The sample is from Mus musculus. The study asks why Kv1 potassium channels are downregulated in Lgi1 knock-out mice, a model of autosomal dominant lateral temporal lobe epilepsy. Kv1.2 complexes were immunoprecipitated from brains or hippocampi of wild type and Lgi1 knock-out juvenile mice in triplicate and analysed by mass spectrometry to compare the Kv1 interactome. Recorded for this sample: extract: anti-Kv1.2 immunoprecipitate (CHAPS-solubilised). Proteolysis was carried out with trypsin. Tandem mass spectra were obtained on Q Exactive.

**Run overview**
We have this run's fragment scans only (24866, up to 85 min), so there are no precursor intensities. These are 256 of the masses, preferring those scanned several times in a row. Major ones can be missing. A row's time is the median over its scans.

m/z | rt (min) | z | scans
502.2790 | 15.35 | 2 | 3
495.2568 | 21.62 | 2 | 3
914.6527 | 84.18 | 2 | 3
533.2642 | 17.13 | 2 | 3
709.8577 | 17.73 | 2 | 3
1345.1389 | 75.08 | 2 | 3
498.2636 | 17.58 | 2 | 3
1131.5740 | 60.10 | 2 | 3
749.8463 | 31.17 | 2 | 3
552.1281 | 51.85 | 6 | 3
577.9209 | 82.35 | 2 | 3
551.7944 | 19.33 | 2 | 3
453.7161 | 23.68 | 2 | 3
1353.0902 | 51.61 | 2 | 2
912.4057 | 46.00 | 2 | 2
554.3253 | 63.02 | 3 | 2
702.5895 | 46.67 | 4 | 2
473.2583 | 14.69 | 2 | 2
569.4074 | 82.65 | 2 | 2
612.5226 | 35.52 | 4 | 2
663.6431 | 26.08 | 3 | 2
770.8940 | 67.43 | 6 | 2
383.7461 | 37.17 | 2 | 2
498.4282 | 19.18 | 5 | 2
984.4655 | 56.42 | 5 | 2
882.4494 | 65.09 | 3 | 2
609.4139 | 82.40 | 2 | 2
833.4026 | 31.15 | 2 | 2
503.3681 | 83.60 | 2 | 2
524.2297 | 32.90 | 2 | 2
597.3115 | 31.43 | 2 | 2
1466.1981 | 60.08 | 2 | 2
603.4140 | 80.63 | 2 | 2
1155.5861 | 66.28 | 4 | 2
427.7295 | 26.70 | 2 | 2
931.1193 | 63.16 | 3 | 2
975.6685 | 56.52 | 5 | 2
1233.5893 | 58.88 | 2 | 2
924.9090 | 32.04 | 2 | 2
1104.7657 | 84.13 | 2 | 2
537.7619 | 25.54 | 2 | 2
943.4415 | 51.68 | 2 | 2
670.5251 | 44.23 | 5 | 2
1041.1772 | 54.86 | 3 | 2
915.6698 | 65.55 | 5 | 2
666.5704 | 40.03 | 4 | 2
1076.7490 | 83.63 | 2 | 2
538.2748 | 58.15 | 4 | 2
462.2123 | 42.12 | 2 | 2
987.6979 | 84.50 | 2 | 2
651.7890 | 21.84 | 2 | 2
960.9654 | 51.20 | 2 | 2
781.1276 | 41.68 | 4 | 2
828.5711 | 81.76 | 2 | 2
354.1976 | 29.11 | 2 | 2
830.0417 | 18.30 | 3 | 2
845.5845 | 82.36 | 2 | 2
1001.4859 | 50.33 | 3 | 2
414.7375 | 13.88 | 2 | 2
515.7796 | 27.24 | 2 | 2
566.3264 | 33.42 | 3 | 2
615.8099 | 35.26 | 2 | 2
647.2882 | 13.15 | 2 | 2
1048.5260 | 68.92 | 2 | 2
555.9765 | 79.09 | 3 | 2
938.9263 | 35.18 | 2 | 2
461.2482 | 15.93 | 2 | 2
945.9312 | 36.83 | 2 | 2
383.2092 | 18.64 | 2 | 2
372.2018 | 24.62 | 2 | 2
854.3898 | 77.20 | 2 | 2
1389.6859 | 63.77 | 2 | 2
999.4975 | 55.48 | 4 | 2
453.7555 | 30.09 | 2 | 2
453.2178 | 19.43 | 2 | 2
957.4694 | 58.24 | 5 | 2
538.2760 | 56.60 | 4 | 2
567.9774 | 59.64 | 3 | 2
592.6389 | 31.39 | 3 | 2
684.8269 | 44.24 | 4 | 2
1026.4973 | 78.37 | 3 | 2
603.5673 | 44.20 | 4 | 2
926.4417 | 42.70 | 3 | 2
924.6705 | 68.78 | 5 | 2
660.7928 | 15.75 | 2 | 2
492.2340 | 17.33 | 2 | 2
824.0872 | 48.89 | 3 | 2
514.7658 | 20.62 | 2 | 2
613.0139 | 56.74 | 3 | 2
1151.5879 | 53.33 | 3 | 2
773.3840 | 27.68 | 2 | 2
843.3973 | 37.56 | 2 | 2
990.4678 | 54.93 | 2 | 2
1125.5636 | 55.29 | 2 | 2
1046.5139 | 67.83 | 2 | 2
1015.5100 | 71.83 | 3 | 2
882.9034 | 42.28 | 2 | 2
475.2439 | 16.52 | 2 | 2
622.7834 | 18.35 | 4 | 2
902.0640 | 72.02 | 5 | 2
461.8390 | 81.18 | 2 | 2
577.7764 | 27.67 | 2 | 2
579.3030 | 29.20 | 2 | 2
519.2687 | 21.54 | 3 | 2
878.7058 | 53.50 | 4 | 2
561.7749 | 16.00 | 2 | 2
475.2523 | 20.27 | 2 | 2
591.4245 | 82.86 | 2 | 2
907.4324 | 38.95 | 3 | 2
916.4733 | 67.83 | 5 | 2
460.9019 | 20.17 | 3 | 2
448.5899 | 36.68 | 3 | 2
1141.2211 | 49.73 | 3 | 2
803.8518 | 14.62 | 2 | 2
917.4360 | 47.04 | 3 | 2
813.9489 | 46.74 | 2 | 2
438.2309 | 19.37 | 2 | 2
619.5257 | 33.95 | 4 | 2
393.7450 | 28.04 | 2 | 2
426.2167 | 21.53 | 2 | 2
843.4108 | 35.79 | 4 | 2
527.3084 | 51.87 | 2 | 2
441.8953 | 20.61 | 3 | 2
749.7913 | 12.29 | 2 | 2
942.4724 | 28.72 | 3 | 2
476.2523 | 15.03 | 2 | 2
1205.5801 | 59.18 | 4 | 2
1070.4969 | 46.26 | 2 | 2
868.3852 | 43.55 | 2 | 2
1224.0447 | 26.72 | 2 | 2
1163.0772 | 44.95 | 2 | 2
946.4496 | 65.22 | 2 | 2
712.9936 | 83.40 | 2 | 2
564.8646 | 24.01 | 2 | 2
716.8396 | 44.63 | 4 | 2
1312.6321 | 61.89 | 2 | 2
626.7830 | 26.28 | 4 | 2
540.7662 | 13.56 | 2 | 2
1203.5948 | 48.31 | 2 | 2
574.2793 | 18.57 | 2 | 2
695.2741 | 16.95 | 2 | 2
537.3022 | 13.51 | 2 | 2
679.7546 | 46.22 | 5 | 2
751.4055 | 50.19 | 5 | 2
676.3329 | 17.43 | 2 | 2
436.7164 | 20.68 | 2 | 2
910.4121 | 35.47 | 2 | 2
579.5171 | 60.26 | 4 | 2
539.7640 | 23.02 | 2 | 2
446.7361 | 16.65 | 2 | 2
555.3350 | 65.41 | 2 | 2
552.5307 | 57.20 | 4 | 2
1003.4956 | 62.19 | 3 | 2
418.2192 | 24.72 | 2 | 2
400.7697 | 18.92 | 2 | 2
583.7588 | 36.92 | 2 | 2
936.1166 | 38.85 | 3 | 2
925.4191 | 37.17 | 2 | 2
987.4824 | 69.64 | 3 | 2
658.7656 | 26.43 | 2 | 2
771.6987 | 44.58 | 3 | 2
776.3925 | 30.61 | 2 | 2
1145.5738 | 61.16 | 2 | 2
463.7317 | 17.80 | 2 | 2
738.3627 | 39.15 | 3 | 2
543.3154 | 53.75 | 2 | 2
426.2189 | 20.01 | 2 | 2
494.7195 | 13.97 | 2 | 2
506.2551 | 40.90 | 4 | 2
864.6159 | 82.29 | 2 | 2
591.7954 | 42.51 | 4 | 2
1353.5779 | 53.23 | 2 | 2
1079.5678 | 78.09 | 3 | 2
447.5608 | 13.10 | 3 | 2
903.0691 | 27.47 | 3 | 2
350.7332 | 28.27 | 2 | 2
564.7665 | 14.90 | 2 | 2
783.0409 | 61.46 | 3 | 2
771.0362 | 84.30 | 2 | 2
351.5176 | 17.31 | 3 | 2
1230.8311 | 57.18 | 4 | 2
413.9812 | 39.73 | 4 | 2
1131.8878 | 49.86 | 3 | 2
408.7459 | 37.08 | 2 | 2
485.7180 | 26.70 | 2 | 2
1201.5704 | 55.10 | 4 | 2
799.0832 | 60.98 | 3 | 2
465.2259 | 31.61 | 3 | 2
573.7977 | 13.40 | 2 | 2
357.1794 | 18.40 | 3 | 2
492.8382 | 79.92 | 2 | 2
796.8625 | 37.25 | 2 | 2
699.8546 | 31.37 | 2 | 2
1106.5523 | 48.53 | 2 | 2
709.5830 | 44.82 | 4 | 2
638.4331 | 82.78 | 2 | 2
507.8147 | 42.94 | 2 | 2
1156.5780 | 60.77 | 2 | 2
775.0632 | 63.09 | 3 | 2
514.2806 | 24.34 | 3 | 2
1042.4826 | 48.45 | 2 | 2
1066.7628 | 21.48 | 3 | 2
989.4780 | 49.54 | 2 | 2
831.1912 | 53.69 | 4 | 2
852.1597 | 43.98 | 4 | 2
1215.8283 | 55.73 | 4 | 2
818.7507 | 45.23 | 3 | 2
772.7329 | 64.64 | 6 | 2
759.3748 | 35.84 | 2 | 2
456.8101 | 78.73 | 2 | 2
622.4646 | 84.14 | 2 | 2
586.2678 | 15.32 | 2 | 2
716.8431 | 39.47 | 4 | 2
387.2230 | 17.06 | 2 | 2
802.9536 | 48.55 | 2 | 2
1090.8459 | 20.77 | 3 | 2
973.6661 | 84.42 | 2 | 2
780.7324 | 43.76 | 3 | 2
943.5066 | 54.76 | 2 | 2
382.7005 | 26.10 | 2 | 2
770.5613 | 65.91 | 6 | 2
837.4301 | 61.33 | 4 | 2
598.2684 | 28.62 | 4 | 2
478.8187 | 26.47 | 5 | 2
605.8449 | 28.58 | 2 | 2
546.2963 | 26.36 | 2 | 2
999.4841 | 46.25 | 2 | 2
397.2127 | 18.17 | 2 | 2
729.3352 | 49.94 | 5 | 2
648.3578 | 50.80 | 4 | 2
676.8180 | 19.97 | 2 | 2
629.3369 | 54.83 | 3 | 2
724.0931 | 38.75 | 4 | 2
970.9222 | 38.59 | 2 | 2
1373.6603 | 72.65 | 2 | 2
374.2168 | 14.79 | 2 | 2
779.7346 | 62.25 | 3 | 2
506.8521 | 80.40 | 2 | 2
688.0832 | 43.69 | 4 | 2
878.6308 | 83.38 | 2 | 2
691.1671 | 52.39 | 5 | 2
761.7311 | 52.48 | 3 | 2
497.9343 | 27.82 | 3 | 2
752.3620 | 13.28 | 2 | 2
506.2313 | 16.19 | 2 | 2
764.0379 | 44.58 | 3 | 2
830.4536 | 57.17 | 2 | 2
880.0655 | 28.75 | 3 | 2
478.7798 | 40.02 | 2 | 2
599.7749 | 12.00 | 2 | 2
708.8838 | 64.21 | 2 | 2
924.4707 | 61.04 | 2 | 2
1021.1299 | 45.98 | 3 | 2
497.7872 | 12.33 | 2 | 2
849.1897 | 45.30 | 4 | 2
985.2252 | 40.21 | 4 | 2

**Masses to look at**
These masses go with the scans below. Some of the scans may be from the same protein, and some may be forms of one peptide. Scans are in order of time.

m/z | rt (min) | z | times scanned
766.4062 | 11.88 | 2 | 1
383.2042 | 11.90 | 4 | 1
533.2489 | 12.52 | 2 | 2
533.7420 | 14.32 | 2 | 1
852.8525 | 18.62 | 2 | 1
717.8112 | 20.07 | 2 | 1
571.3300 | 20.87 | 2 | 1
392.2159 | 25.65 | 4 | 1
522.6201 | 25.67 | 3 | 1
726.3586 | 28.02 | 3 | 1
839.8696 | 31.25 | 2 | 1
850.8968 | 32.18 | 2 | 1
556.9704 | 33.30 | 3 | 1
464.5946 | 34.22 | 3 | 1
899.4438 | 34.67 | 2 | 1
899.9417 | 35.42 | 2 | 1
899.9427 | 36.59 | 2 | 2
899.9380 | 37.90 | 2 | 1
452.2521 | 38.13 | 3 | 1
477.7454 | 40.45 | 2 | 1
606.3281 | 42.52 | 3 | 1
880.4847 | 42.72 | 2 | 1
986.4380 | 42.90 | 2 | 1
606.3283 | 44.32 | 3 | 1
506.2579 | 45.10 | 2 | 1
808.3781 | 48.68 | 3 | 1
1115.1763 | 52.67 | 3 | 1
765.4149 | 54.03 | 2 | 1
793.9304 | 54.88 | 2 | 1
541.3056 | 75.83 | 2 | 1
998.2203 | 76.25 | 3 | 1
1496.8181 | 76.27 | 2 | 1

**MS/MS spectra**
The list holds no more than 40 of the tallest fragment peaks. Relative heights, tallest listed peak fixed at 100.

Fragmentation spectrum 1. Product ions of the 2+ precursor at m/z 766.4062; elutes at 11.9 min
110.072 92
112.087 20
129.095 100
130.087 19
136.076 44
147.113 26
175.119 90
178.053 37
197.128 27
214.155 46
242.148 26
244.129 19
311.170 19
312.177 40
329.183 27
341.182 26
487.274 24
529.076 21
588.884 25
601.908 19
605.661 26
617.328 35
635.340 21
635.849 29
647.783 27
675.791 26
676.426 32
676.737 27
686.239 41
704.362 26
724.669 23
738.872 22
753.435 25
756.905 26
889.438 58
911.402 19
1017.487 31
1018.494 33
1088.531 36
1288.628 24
Labelled peaks:
- y1, 175.12
- y2, 312.18
- y5, 617.33
- y6, 704.36
- y8, 889.44
- y9, 1017.49
- y10, 1088.53
- y12, 1288.63
- b2, 242.15
- b3, 329.18
- b3-18, 311.17
- a2, 214.16
- imm(H), 110.07
- imm(R-17), 112.09
- y9 iso1, 1018.49
Best hit: QLSLAQGQSPAHHR selected as M+2
P(correct): 99%
Other candidates: none

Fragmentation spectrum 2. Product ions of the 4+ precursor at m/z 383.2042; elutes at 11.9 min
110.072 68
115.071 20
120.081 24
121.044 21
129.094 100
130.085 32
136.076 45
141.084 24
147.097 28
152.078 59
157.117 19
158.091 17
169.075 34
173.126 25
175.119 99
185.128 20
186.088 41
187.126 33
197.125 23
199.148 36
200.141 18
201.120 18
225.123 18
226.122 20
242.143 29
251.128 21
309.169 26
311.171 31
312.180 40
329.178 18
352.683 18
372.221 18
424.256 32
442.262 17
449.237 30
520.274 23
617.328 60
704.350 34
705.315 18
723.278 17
Labelled peaks:
- y1, 175.12
- y2, 312.18
- y3, 449.24
- y3^2, 225.12
- y4, 520.27
- y5, 617.33
- y5^2, 309.17
- y6, 704.35
- y6^2, 352.68
- b3, 329.18
- b4, 442.26
- y1-17, 158.09
- b3-18, 311.17
- b4-18, 424.26
- internal LA, 185.13
- internal QG, 186.09
- imm(H), 110.07
Best hit: QLSLAQGQSPAHHR
P(correct): 99%
Other candidates: none

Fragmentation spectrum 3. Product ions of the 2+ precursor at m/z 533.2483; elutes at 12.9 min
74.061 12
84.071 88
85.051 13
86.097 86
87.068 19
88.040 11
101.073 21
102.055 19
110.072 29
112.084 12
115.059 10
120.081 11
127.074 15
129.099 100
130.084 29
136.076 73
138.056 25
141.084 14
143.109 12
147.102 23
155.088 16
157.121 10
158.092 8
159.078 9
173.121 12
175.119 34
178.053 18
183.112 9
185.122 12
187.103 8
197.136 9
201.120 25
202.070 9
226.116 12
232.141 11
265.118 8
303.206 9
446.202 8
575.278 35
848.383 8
Labelled peaks:
- y1, 175.12
- y5, 575.28
- y1-17, 158.09
- imm(E), 102.06
- imm(Y), 136.08
Best hit: YGNGVPESSR
P(correct): 60%
Other candidates: none

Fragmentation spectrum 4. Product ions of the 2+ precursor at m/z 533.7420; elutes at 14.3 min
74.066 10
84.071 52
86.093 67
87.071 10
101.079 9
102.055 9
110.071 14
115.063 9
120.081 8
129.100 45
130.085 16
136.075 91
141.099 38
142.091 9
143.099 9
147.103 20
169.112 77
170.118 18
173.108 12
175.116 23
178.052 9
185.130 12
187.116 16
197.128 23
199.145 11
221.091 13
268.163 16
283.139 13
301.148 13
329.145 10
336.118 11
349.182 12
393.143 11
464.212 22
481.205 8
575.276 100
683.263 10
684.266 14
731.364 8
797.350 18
Labelled peaks:
- y1, 175.12
- y3, 349.18
- y5, 575.28
- y7, 731.36
- b2, 221.09
- b3, 336.12
- b4, 393.14
- internal GN(+0.98)GV, 329.15
- imm(E), 102.06
- imm(Y), 136.08
Best hit: YGN(+0.98)GVPESSR
P(correct): 99%
Other candidates: none

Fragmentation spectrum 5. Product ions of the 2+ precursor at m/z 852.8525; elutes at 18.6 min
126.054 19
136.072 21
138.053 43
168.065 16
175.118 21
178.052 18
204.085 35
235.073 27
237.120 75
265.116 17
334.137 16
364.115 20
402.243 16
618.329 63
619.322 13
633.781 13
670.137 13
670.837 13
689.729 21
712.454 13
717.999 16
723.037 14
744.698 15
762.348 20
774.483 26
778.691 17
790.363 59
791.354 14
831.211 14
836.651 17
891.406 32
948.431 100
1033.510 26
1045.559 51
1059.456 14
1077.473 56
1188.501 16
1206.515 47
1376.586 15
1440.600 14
Labelled peaks:
- y1, 175.12
- y3, 402.24
- y7, 790.36
- y8, 891.41
- y9, 948.43
- y10, 1077.47
- y11, 1206.52
- b2, 265.12
- y10-18, 1059.46
- y11-18, 1188.50
- y13-64, 1376.59
- b3-18, 334.14
- a2, 237.12
- internal SM(+15.99), 235.07
- internal SM(+15.99)E, 364.12
Best hit: TYSM(+15.99)EEGTGDSENLR
P(correct): 99%
Other candidates: none

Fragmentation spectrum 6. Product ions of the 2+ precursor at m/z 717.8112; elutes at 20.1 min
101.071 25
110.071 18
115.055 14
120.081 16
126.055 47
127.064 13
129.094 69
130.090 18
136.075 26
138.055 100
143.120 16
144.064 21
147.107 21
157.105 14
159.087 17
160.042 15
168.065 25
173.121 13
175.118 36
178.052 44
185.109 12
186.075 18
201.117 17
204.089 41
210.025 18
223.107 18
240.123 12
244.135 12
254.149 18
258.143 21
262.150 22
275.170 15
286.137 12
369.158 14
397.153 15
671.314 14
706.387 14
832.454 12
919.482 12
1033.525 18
Labelled peaks:
- y1, 175.12
- b3, 286.14
- a2, 143.12
- a3, 258.14
Best hit: LGDASDTEAVDGER
P(correct): 50%
Other candidates: MC(+57.02)C(+57.02)SRGYKTDR selected as M+1, probability 10%

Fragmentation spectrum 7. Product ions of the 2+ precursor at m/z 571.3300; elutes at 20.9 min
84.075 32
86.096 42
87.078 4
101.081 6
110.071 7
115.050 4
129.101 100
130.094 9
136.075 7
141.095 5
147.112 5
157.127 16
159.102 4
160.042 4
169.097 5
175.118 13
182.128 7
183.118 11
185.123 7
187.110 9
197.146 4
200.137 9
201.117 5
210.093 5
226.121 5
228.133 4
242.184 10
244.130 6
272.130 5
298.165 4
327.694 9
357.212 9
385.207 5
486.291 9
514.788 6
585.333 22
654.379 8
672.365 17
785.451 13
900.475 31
Labelled peaks:
- y1, 175.12
- y5, 585.33
- y6, 672.37
- y7, 785.45
- y8, 900.48
- y9^2, 514.79
- b2, 242.18
- b3, 357.21
- b6, 654.38
- b6^2, 327.69
- imm(L/I), 86.10
Best hit: LKDLSPIAER
P(correct): 99%
Other candidates: none

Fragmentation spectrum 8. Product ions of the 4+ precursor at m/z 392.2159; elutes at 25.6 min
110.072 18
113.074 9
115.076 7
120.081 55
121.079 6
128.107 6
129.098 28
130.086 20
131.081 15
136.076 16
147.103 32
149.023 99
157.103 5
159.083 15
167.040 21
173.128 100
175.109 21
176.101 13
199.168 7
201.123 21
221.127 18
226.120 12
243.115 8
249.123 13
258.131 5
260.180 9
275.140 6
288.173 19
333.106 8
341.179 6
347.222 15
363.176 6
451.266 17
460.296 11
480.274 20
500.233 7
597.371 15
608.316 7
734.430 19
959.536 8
Labelled peaks:
- y5, 597.37
- y6, 734.43
- y8, 959.54
- y8^2, 480.27
- b2, 201.12
- y1-17, 130.09
- b4-18, 341.18
- a2, 173.13
- internal TF-28, 221.13
- internal PQ, 226.12
- internal TF, 249.12
- internal PQH, 363.18
- internal HISL, 451.27
- internal PQHH, 500.23
- imm(H), 110.07
- imm(F), 120.08
Best hit: SLGTFTPQHHISLK
P(correct): 90%
Other candidates: none

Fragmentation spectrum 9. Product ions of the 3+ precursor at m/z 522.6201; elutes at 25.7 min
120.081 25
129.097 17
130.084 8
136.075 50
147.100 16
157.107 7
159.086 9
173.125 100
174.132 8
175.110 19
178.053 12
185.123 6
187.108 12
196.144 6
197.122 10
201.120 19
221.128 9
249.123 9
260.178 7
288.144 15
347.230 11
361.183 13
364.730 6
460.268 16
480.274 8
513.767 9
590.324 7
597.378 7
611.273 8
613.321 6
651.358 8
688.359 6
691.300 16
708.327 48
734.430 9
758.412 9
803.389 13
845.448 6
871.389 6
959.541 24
The same neutral mass as scan 8, in a different charge state and at about the same time. The peaks in common include that scan's b2, y5, y6, y8 and y8^2.
Labelled peaks:
- y3, 347.23
- y5, 597.38
- y6, 734.43
- y8, 959.54
- y8^2, 480.27
- b2, 201.12
- y7-17, 845.45
- a2, 173.13
- internal PQHHI, 613.32
- imm(F), 120.08
Best hit: SLGTFTPQHHISLK
P(correct): 90%
Other candidates: none

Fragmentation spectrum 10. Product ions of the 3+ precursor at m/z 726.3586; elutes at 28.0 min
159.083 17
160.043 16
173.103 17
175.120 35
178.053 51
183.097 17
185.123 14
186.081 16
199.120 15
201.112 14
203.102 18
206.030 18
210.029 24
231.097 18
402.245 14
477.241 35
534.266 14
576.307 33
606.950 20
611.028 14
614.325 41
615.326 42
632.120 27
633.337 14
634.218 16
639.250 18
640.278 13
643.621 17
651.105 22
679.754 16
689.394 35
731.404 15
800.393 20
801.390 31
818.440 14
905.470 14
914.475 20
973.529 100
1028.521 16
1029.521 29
Labelled peaks:
- y1, 175.12
- y4, 477.24
- y5, 576.31
- y6, 689.39
- y7, 818.44
- y8, 905.47
- b2, 231.10
- b14^2, 801.39
- y18-18^2, 1029.52
- a2, 203.10
Best hit: TEELNKE(+57.02)VASNSELVQSSR
P(correct): 15%
Other candidates: TEE(+57.02)LNKEVASNSELVQSSR, probability 15%; TEELNK(+57.02)EVASNSELVQSSR, probability 5%

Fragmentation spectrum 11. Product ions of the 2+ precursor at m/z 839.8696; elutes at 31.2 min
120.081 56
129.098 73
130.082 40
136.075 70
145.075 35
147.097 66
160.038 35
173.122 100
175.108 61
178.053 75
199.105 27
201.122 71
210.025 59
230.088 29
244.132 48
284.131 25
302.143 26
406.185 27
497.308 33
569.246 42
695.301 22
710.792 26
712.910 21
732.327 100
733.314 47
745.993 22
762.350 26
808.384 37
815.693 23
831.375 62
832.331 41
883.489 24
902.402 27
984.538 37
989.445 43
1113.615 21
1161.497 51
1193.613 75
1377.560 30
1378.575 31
Labelled peaks:
- y3, 406.19
- y4, 569.25
- y6, 831.38
- y7, 902.40
- y8, 989.45
- y9, 1161.50
- y11, 1377.56
- b2, 201.12
- imm(Y), 136.08
- y11 iso1, 1378.58
Best hit: SLTSED(+57.02)SAVYYC(+57.02)AR
P(correct): 75%
Other candidates: none

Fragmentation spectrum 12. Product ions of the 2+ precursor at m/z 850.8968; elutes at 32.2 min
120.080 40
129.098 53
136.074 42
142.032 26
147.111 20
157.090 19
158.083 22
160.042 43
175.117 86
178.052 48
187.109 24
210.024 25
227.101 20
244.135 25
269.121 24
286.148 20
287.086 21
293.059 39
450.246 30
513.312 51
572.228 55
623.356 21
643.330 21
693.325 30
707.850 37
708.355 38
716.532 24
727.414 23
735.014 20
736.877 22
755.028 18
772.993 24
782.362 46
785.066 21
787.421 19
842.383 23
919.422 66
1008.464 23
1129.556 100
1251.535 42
Labelled peaks:
- y1, 175.12
- y3, 450.25
- y5, 693.33
- y7, 919.42
- y9, 1129.56
- y10^2, 643.33
- y11^2, 707.85
- b2, 287.09
- b4, 572.23
- b6, 782.36
- b8, 1008.46
- b10, 1251.54
- y2-17, 286.15
- prec-17^2, 842.38
- internal PE, 227.10
- imm(F), 120.08
- y11^2 iso1, 708.36
Best hit: (+27.99)-EEERPLPENEFQR
P(correct): 80%
Other candidates: none

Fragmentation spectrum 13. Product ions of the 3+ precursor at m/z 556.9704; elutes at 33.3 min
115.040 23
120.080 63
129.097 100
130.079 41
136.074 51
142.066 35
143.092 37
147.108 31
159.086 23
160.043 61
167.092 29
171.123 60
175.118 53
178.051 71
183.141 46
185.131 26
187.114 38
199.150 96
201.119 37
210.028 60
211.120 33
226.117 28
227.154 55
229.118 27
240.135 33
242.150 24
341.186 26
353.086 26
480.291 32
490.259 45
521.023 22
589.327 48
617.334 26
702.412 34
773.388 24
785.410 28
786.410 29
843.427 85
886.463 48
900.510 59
Labelled peaks:
- y2, 341.19
- y4, 617.33
- y6, 843.43
- b2-18, 240.14
- imm(Y), 136.07
Best hit: EKVEVQLPELYH(+57.02)K
P(correct): 35%
Other candidates: none

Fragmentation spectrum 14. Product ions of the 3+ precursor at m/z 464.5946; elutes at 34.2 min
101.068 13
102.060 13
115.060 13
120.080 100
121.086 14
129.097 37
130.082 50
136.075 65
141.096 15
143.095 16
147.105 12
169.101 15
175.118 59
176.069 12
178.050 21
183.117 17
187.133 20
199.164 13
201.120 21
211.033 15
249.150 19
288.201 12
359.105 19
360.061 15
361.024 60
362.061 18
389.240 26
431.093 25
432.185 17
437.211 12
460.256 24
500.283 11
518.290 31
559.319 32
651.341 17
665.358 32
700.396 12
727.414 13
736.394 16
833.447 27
Labelled peaks:
- y1, 175.12
- y2, 288.20
- y4, 518.29
- y5, 665.36
- y6, 736.39
- y7, 833.45
- b4, 460.26
- b5, 559.32
- b7, 727.41
- y4-18, 500.28
- imm(F), 120.08
Best hit: KAM(+15.99)IVPAFETLR
P(correct): 99%
Other candidates: none

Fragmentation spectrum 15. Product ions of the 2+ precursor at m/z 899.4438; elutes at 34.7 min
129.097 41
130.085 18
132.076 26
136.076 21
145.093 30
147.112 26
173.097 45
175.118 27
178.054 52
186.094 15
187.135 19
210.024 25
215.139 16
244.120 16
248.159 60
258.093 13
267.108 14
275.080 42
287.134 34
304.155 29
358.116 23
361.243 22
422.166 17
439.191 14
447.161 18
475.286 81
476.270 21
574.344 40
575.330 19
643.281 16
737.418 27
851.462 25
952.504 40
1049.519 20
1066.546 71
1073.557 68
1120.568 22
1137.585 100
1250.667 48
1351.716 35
Labelled peaks:
- y1, 147.11
- y2, 248.16
- y3, 361.24
- y4, 475.29
- y6, 737.42
- y7, 851.46
- y8, 952.50
- y9, 1066.55
- y10, 1137.59
- y11, 1250.67
- y12, 1351.72
- b3, 287.13
- b4, 447.16
- y1-17, 130.09
- y9-17, 1049.52
- y10-17, 1120.57
- b6-18, 643.28
- internal TL, 215.14
- internal NC(+57.02), 275.08
- imm(Y), 136.08
Best hit: TANC(+57.02)TLANTNYVNITK
P(correct): 99%
Other candidates: none

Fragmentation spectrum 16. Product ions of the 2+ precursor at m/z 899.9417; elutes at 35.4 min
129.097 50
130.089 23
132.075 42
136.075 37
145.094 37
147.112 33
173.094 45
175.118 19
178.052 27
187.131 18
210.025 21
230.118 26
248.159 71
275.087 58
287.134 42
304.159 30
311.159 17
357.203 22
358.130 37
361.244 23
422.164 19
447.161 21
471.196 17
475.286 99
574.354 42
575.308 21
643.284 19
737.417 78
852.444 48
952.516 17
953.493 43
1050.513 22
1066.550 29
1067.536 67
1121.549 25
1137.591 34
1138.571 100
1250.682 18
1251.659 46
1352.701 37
Against scan 15, the neutral mass is about 1.00 Da heavier. Shared peaks include that scan's b3, b4, y1, y2, y3, y4 and y6. Moved by the same mass: scan 15's y7 to 852.44, y8 to 953.49, y9 to 1067.54, y10 to 1138.57, y11 to 1251.66.
Labelled peaks:
- y1, 147.11
- y2, 248.16
- y3, 361.24
- y4, 475.29
- y5, 574.35
- y6, 737.42
- y7, 852.44
- y8, 953.49
- y9, 1067.54
- y10, 1138.57
- y11, 1251.66
- y12, 1352.70
- b2, 173.09
- b3, 287.13
- b4, 447.16
- y9-17, 1050.51
- y10-17, 1121.55
- b6-18, 643.28
- imm(Y), 136.08
Best hit: TANC(+57.02)TLANTN(+0.98)YVNITK
P(correct): 99%
Other candidates: none

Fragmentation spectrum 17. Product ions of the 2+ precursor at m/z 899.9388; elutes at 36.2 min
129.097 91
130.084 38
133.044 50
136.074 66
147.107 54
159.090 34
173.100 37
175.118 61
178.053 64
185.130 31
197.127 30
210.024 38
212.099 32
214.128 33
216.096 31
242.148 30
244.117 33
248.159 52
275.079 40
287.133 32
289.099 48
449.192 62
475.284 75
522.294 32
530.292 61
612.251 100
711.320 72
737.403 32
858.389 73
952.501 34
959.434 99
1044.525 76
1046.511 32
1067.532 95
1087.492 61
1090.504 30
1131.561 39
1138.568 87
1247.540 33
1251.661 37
The same precursor as scan 16. A modification may sit on another residue here, which would move the fragments between the two sites. Recurring here: scan 16's b3, y2, y4, y9, y10 and y11.
Labelled peaks:
- y2, 248.16
- y4, 475.28
- y8, 952.50
- y9, 1067.53
- y10, 1138.57
- y11, 1251.66
- b3, 287.13
- y1-17, 130.08
- imm(Y), 136.07
Best hit: TANC(+57.02)TLAN(+0.98)TNYVNITK
P(correct): 85%
Other candidates: none

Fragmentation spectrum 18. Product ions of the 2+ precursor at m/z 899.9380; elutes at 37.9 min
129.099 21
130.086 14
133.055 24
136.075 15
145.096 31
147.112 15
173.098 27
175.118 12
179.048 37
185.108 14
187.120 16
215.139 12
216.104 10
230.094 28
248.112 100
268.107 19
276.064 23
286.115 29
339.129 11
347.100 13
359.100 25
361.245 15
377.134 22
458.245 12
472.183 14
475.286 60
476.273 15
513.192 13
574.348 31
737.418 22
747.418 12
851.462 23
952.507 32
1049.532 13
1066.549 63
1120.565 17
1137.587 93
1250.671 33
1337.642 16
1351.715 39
Same precursor as scan 16, but 2 min later. A modification may sit on another residue here, which would move the fragments between the two sites. The peaks in common include that scan's y1, y3, y4 and y6.
Labelled peaks:
- y1, 147.11
- y3, 361.25
- y4, 475.29
- y6, 737.42
- y7, 851.46
- y8, 952.51
- y9, 1066.55
- y10, 1137.59
- y11, 1250.67
- y12, 1351.72
- y1-17, 130.09
- y9-17, 1049.53
- y10-17, 1120.57
- a2, 145.10
- internal TL, 215.14
- internal N(+0.98)C(+57.02), 276.06
- internal AN(+0.98)C(+57.02), 347.10
- imm(Y), 136.08
Best hit: TAN(+0.98)C(+57.02)TLANTNYVNITK
P(correct): 65%
Other candidates: TANC(+57.02)TLANTNYVNITK selected as M+1, probability 30%

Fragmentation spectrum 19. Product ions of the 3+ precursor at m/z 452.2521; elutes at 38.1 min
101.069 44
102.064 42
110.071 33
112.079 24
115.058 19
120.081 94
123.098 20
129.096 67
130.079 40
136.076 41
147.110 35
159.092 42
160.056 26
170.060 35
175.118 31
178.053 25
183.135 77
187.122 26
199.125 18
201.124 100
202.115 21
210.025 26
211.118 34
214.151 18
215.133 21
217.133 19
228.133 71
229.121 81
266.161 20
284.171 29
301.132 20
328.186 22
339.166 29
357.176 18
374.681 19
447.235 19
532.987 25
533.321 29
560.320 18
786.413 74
Labelled peaks:
- y2, 284.17
- y3, 447.24
- y4, 560.32
- y6, 786.41
- b2, 229.12
- b3, 328.19
- y2-18, 266.16
- a2, 201.12
- internal EVQ-18, 339.17
- internal EVQ, 357.18
- imm(H), 110.07
- imm(Y), 136.08
Best hit: VEVQLPELYHK
P(correct): 99%
Other candidates: none

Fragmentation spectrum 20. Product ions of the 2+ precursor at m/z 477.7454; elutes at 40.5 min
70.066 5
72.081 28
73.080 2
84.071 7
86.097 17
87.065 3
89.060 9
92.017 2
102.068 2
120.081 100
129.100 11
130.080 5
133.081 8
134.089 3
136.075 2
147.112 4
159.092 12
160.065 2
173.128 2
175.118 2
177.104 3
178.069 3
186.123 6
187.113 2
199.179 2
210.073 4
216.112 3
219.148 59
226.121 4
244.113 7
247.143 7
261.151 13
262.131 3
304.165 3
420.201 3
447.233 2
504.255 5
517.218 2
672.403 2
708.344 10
Labelled peaks:
- y1, 147.11
- y3, 447.23
- y4, 504.26
- y6, 708.34
- b2, 247.14
- b3, 304.17
- y1-18, 129.10
- a2, 219.15
- imm(V), 72.08
- imm(F), 120.08
- imm(W), 159.09
Best hit: FVGFGWNK
P(correct): 99%
Other candidates: none

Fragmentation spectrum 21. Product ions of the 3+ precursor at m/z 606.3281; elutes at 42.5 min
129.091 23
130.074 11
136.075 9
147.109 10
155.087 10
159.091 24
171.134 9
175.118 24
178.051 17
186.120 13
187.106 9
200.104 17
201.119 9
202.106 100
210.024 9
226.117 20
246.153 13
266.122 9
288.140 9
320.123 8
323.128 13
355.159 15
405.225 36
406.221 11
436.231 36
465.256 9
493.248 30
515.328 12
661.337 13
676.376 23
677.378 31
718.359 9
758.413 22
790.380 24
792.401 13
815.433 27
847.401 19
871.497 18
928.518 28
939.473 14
Labelled peaks:
- y1, 175.12
- y4, 515.33
- y6, 758.41
- y7, 871.50
- b2, 266.12
- b4, 436.23
- b6, 661.34
- b7, 847.40
Best hit: HQGLPQE(+57.02)VLNENLLR
P(correct): 35%
Other candidates: HQGLPQEVLNE(+57.02)NLLR, probability 25%; (+57.02)-HQGLPQEVLNENLLR, probability 5%

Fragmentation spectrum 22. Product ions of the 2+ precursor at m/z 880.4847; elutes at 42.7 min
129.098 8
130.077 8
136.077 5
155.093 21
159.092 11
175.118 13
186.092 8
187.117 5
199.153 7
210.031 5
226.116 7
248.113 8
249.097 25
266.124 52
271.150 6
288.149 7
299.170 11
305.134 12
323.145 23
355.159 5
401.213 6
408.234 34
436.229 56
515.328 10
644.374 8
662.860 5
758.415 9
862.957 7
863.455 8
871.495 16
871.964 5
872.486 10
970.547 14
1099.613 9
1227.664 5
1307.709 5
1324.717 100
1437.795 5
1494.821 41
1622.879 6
Labelled peaks:
- y1, 175.12
- y4, 515.33
- y5, 644.37
- y6, 758.42
- y7, 871.50
- y9, 1099.61
- y10, 1227.66
- y11, 1324.72
- y11^2, 662.86
- y12, 1437.80
- y13, 1494.82
- y14, 1622.88
- b2, 266.12
- b3, 323.15
- b4, 436.23
- b2-18, 248.11
- b2-17, 249.10
- b3-18, 305.13
- a4, 408.23
- prec-17^2, 871.96
- internal PQ, 226.12
- internal QGL, 299.17
- internal PQE, 355.16
Best hit: HQGLPQEVLNENLLR
P(correct): 99%
Other candidates: none

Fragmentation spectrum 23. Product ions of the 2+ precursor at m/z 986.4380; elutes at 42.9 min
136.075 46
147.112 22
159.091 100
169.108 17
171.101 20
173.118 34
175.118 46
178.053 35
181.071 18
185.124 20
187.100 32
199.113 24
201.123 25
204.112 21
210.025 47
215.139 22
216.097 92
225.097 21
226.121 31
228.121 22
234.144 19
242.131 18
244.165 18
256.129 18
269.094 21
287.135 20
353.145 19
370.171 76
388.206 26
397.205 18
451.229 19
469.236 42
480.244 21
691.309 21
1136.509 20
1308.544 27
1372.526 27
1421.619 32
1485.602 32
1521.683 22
Labelled peaks:
- y1, 147.11
- y2, 234.14
- y3, 397.21
- y5, 691.31
- y11, 1372.53
- y12, 1485.60
- b2, 216.10
- b3, 287.14
- y4-64, 480.24
- y12-64, 1421.62
- b4-18, 370.17
- b5-18, 469.24
- imm(Y), 136.08
Best hit: NTATVLDSD(+57.02)GSYFM(+15.99)YSK
P(correct): 40%
Other candidates: NTATVLD(+57.02)SDGSYFM(+15.99)YSK, probability 35%

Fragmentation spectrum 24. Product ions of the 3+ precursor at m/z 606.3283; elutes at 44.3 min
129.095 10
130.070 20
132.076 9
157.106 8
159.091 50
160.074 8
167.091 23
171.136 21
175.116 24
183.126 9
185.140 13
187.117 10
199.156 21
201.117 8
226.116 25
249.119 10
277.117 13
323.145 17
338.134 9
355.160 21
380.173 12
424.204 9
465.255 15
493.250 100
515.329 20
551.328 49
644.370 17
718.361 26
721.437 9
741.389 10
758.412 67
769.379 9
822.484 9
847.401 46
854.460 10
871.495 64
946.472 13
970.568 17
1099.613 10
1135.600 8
Labelled peaks:
- y1, 175.12
- y4, 515.33
- y5, 644.37
- y6, 758.41
- y7, 871.50
- y8, 970.57
- y9, 1099.61
- b2, 323.15
- b4, 493.25
- b6, 718.36
- b7, 847.40
- b7^2, 424.20
- b8, 946.47
- y6-17, 741.39
- a1, 167.09
- a4, 465.26
- internal PQ, 226.12
- internal PQE, 355.16
Best hit: (+57.02)-HQGLPQEVLNENLLR
P(correct): 35%
Other candidates: H(+57.02)QGLPQEVLNENLLR, probability 35%

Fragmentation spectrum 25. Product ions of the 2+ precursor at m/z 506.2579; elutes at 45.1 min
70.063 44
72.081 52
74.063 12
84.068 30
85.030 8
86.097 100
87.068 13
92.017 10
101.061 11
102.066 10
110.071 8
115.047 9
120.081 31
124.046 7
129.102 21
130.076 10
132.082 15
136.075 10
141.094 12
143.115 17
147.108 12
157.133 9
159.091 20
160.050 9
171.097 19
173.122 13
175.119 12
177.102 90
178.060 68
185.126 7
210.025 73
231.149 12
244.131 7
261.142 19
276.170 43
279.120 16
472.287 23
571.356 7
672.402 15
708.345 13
Labelled peaks:
- y6, 708.35
- y1-18, 129.10
- y2-17, 244.13
- a1, 177.10
- a2, 276.17
- imm(V), 72.08
- imm(F), 120.08
- imm(W), 159.09
Best hit: (+57.02)-FVGFGWNK
P(correct): 35%
Other candidates: none

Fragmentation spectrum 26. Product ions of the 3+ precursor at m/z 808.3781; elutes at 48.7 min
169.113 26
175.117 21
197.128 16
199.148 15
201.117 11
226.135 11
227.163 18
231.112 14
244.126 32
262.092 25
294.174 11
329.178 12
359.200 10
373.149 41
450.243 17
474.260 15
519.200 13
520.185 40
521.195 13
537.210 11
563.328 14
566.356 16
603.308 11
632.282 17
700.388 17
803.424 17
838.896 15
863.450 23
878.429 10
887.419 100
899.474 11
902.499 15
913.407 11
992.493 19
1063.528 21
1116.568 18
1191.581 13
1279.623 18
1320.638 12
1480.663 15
Labelled peaks:
- y1, 175.12
- y3, 450.24
- y4, 563.33
- y5, 700.39
- y6, 863.45
- y7, 992.49
- y8, 1063.53
- y9, 1191.58
- y10, 1320.64
- y11, 1480.66
- y13^2, 838.90
- y14^2, 887.42
- b4, 537.21
- b3-17, 373.15
- b4-18, 519.20
- b4-17, 520.19
- b5-18, 632.28
- internal PV, 197.13
Best hit: QFNM(+15.99)IPPVC(+57.02)EQAEYHLFQR
P(correct): 99%
Other candidates: none

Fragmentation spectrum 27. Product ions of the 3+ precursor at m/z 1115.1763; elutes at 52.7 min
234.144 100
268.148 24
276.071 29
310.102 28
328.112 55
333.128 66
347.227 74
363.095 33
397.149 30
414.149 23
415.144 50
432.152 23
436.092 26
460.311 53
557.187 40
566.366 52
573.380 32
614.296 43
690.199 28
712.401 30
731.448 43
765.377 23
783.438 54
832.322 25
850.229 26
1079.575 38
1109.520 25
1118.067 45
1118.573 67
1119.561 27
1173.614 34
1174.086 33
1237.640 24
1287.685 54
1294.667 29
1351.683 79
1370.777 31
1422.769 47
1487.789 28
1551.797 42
Labelled peaks:
- y2, 234.14
- y3, 347.23
- y4, 460.31
- y11, 1079.58
- y13, 1237.64
- y14, 1294.67
- y15, 1351.68
- y17, 1551.80
- y23^2, 1118.07
- y15-64, 1287.69
- b3-18, 328.11
- b4-18, 415.14
- b6-18, 690.20
- b7-18, 850.23
- internal SC(+57.02)D, 363.10
- internal C(+57.02)DC(+57.02), 436.09
- y23^2 iso1, 1118.57
Best hit: ESESC(+57.02)DC(+57.02)LQGFQLTHSLGGGTGSGM(+15.99)GTLLISK
P(correct): 90%
Other candidates: none

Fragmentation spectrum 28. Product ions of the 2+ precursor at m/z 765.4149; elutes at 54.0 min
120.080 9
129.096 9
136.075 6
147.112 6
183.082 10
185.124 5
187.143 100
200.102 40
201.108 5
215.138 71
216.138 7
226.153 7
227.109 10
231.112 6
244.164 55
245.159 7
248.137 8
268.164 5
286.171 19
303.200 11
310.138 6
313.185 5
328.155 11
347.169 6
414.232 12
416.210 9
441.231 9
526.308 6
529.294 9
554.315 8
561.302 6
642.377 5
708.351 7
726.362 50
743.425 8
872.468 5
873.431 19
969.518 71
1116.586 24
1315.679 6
Labelled peaks:
- y1, 147.11
- y2, 244.16
- y4, 416.21
- y5, 529.29
- y6, 642.38
- y7, 743.43
- y8, 872.47
- y9, 969.52
- y10, 1116.59
- y12, 1315.68
- b2, 215.14
- b3, 286.17
- b4, 414.23
- b5, 561.30
- y2-18, 226.15
- b3-18, 268.16
- a2, 187.14
- internal AQ, 200.10
- internal LAQ, 313.19
- internal AQF, 347.17
- internal PETL, 441.23
- internal PETLL, 554.32
- imm(F), 120.08
Best hit: TLAQFPETLLGDPK
P(correct): 99%
Other candidates: none

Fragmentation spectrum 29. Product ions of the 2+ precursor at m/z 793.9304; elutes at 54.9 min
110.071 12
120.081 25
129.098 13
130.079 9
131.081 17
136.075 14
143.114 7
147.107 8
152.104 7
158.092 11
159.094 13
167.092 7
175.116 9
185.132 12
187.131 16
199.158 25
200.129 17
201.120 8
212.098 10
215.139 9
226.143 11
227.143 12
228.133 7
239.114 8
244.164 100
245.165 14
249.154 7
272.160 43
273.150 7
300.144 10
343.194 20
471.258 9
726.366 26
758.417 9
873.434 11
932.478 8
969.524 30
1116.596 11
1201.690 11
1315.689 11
Labelled peaks:
- y2, 244.16
- y9, 969.52
- y10, 1116.60
- y12, 1315.69
- b2, 272.16
- b3, 343.19
- b4, 471.26
- y2-17, 227.14
- a1, 131.08
- internal TL, 215.14
- imm(F), 120.08
Best hit: (+57.02)-TLAQFPETLLGDPK
P(correct): 35%
Other candidates: none

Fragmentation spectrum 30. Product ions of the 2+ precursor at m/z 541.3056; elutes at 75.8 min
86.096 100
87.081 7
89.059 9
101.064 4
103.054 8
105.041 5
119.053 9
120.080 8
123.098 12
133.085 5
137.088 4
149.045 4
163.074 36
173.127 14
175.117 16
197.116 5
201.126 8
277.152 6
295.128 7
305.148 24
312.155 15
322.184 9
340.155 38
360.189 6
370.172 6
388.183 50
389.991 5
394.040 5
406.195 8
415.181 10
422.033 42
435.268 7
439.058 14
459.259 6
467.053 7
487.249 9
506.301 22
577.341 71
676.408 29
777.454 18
Labelled peaks:
- y1, 175.12
- y2, 322.18
- y3, 435.27
- y4, 506.30
- y5, 577.34
- y6, 676.41
- y7, 777.45
- b2, 305.15
- b3, 406.20
- b3-18, 388.18
- b4-18, 487.25
- a2, 277.15
- imm(L/I), 86.10
- imm(F), 120.08
Best hit: (+27.99)-YLTVAAIFR
P(correct): 85%
Other candidates: none

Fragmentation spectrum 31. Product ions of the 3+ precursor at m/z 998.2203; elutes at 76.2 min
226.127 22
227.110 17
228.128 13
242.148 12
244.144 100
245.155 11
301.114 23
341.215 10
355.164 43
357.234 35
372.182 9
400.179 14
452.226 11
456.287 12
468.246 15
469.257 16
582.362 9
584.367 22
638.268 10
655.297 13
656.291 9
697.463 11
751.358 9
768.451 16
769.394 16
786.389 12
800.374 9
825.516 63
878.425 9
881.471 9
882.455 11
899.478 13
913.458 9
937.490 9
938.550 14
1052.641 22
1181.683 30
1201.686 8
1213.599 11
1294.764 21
Labelled peaks:
- y5, 584.37
- y6, 697.46
- y8, 825.52
- y10, 1052.64
- y11, 1181.68
- y12, 1294.76
- y14^2, 768.45
- b3, 301.11
- b4, 400.18
- b8, 786.39
- b9, 899.48
- y23-17^2, 1201.69
- b7-18, 655.30
- b7-17, 656.29
- b9-18, 881.47
- b9-17, 882.46
- b13-18, 1213.60
- internal QL, 242.15
- internal IQV, 341.22
- internal PEQL, 468.25
Best hit: NEGVSSVLLGSSTPEQLIENLGAIQVLPK
P(correct): 90%
Other candidates: none

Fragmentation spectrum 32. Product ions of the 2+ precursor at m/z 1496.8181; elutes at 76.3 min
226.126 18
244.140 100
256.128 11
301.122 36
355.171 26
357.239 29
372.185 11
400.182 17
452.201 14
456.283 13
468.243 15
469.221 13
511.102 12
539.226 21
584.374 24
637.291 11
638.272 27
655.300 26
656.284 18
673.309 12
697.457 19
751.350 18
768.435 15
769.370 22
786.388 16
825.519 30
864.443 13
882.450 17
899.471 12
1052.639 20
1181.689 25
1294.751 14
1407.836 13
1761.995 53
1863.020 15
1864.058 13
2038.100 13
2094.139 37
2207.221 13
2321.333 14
The same neutral mass as scan 31, in a different charge state and at about the same time. The peaks in common include that scan's b8, b9, y5, y6, y8, y10, y11 and y12.
Labelled peaks:
- y5, 584.37
- y6, 697.46
- y8, 825.52
- y10, 1052.64
- y11, 1181.69
- y12, 1294.75
- y13, 1407.84
- y16, 1762.00
- y17, 1863.02
- y20, 2094.14
- y21, 2207.22
- b4, 400.18
- b7, 673.31
- b8, 786.39
- b9, 899.47
- b7-18, 655.30
- b7-17, 656.28
- b8-17, 769.37
- b9-17, 882.45
- a4, 372.19
- internal PEQL, 468.24
Best hit: NEGVSSVLLGSSTPEQLIENLGAIQVLPK
P(correct): 90%
Other candidates: none

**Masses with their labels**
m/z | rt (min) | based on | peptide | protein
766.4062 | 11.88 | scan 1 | QLSLAQGQSPAHHR selected as M+2 | Large1
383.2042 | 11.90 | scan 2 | QLSLAQGQSPAHHR | Large1
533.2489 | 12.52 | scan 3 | YGNGVPESSR (uncertain) | Kcnab1, if the peptide is right
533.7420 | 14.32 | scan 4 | YGN(+0.98)GVPESSR | Kcnab1
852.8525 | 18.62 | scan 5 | TYSM(+15.99)EEGTGDSENLR | Large1
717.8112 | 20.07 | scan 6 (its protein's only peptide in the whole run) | LGDASDTEAVDGER (uncertain) | Cep170b, if the peptide is right (rests on one peptide)
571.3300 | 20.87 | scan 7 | LKDLSPIAER | Kcnab1
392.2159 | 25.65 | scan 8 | SLGTFTPQHHISLK | Kcnab1
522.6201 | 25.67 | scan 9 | SLGTFTPQHHISLK | Kcnab1
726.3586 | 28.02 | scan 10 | TEELNKE(+57.02)VASNSELVQSSR (only a guess) | KRT16 of Homo sapiens (or a close relative), a contaminant, if the peptide is right
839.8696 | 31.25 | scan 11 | SLTSED(+57.02)SAVYYC(+57.02)AR (uncertain) | a variant or close relative of Ig-like domain-containing protein (Q9D8L4), if the peptide is right
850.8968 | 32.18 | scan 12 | (+27.99)-EEERPLPENEFQR (uncertain) | Kcna2, if the peptide is right
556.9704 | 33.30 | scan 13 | EKVEVQLPELYH(+57.02)K (only a guess) | Kcnab1, if the peptide is right
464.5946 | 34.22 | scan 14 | KAM(+15.99)IVPAFETLR | Large1
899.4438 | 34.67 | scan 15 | TANC(+57.02)TLANTNYVNITK | Kcna2
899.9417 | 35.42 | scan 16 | TANC(+57.02)TLANTN(+0.98)YVNITK | Kcna2
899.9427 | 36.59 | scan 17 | TANC(+57.02)TLAN(+0.98)TNYVNITK | Kcna2
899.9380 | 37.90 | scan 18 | TAN(+0.98)C(+57.02)TLANTNYVNITK (uncertain) | Kcna2
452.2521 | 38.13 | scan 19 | VEVQLPELYHK | Kcnab1
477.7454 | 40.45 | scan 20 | FVGFGWNK | Large1 (or a close relative)
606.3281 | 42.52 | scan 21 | HQGLPQE(+57.02)VLNENLLR (only a guess) | CSN1S1 of Bos taurus, a contaminant, if the peptide is right
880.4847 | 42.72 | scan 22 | HQGLPQEVLNENLLR | CSN1S1 of Bos taurus, a contaminant
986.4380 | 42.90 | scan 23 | NTATVLDSD(+57.02)GSYFM(+15.99)YSK (only a guess) | Ig-like domain-containing protein (Q9D8L4), if the peptide is right
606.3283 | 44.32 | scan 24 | (+57.02)-HQGLPQEVLNENLLR (only a guess) | CSN1S1 of Bos taurus, a contaminant, if the peptide is right
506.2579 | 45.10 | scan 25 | (+57.02)-FVGFGWNK (only a guess) | Large1 (or a close relative), if the peptide is right
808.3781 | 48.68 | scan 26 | QFNM(+15.99)IPPVC(+57.02)EQAEYHLFQR | Kcnab1
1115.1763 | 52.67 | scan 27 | ESESC(+57.02)DC(+57.02)LQGFQLTHSLGGGTGSGM(+15.99)GTLLISK | Tubb2a (or a close relative)
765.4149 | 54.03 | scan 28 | TLAQFPETLLGDPK | Kcna2
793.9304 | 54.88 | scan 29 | (+57.02)-TLAQFPETLLGDPK (only a guess) | Kcna2, if the peptide is right
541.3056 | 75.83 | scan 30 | (+27.99)-YLTVAAIFR | Tubb2a (or a close relative)
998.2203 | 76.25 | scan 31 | NEGVSSVLLGSSTPEQLIENLGAIQVLPK | Kcnab1
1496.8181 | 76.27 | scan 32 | NEGVSSVLLGSSTPEQLIENLGAIQVLPK | Kcnab1

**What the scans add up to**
- Scans 1, 2, 5, 14 and 20: 4 peptides of Xylosyl- and glucuronyltransferase LARGE1 (Large1, Q9Z1M7). These scans cover residues 82-95, 101-115, 590-601 and 674-681 of its 756 residues. 1 of the peptides could also come from a close relative. Scan 25 may belong here too.
- Scans 4, 7, 8, 9, 19, 26, 31 and 32: 6 peptides of Voltage-gated potassium channel subunit beta-1 (Kcnab1, P63143). These scans cover residues 49-62, 238-256, 259-269, 289-298, 323-332 and 348-376 of its 401 residues. Scans 3 and 13 may belong here too.
- Scans 15, 16, 17, 18 and 28: 2 peptides of Potassium voltage-gated channel subfamily A member 2 (Kcna2, P63141). These scans cover residues 50-63 and 479-494 of its 499 residues. Scans 12 and 29 may belong here too.
- Scans 27 and 30: 2 peptides of Tubulin beta-2A chain (Tubb2a, Q7TMM9). These scans cover residues 123-154 and 310-318 of its 445 residues. Each could also come from a close relative.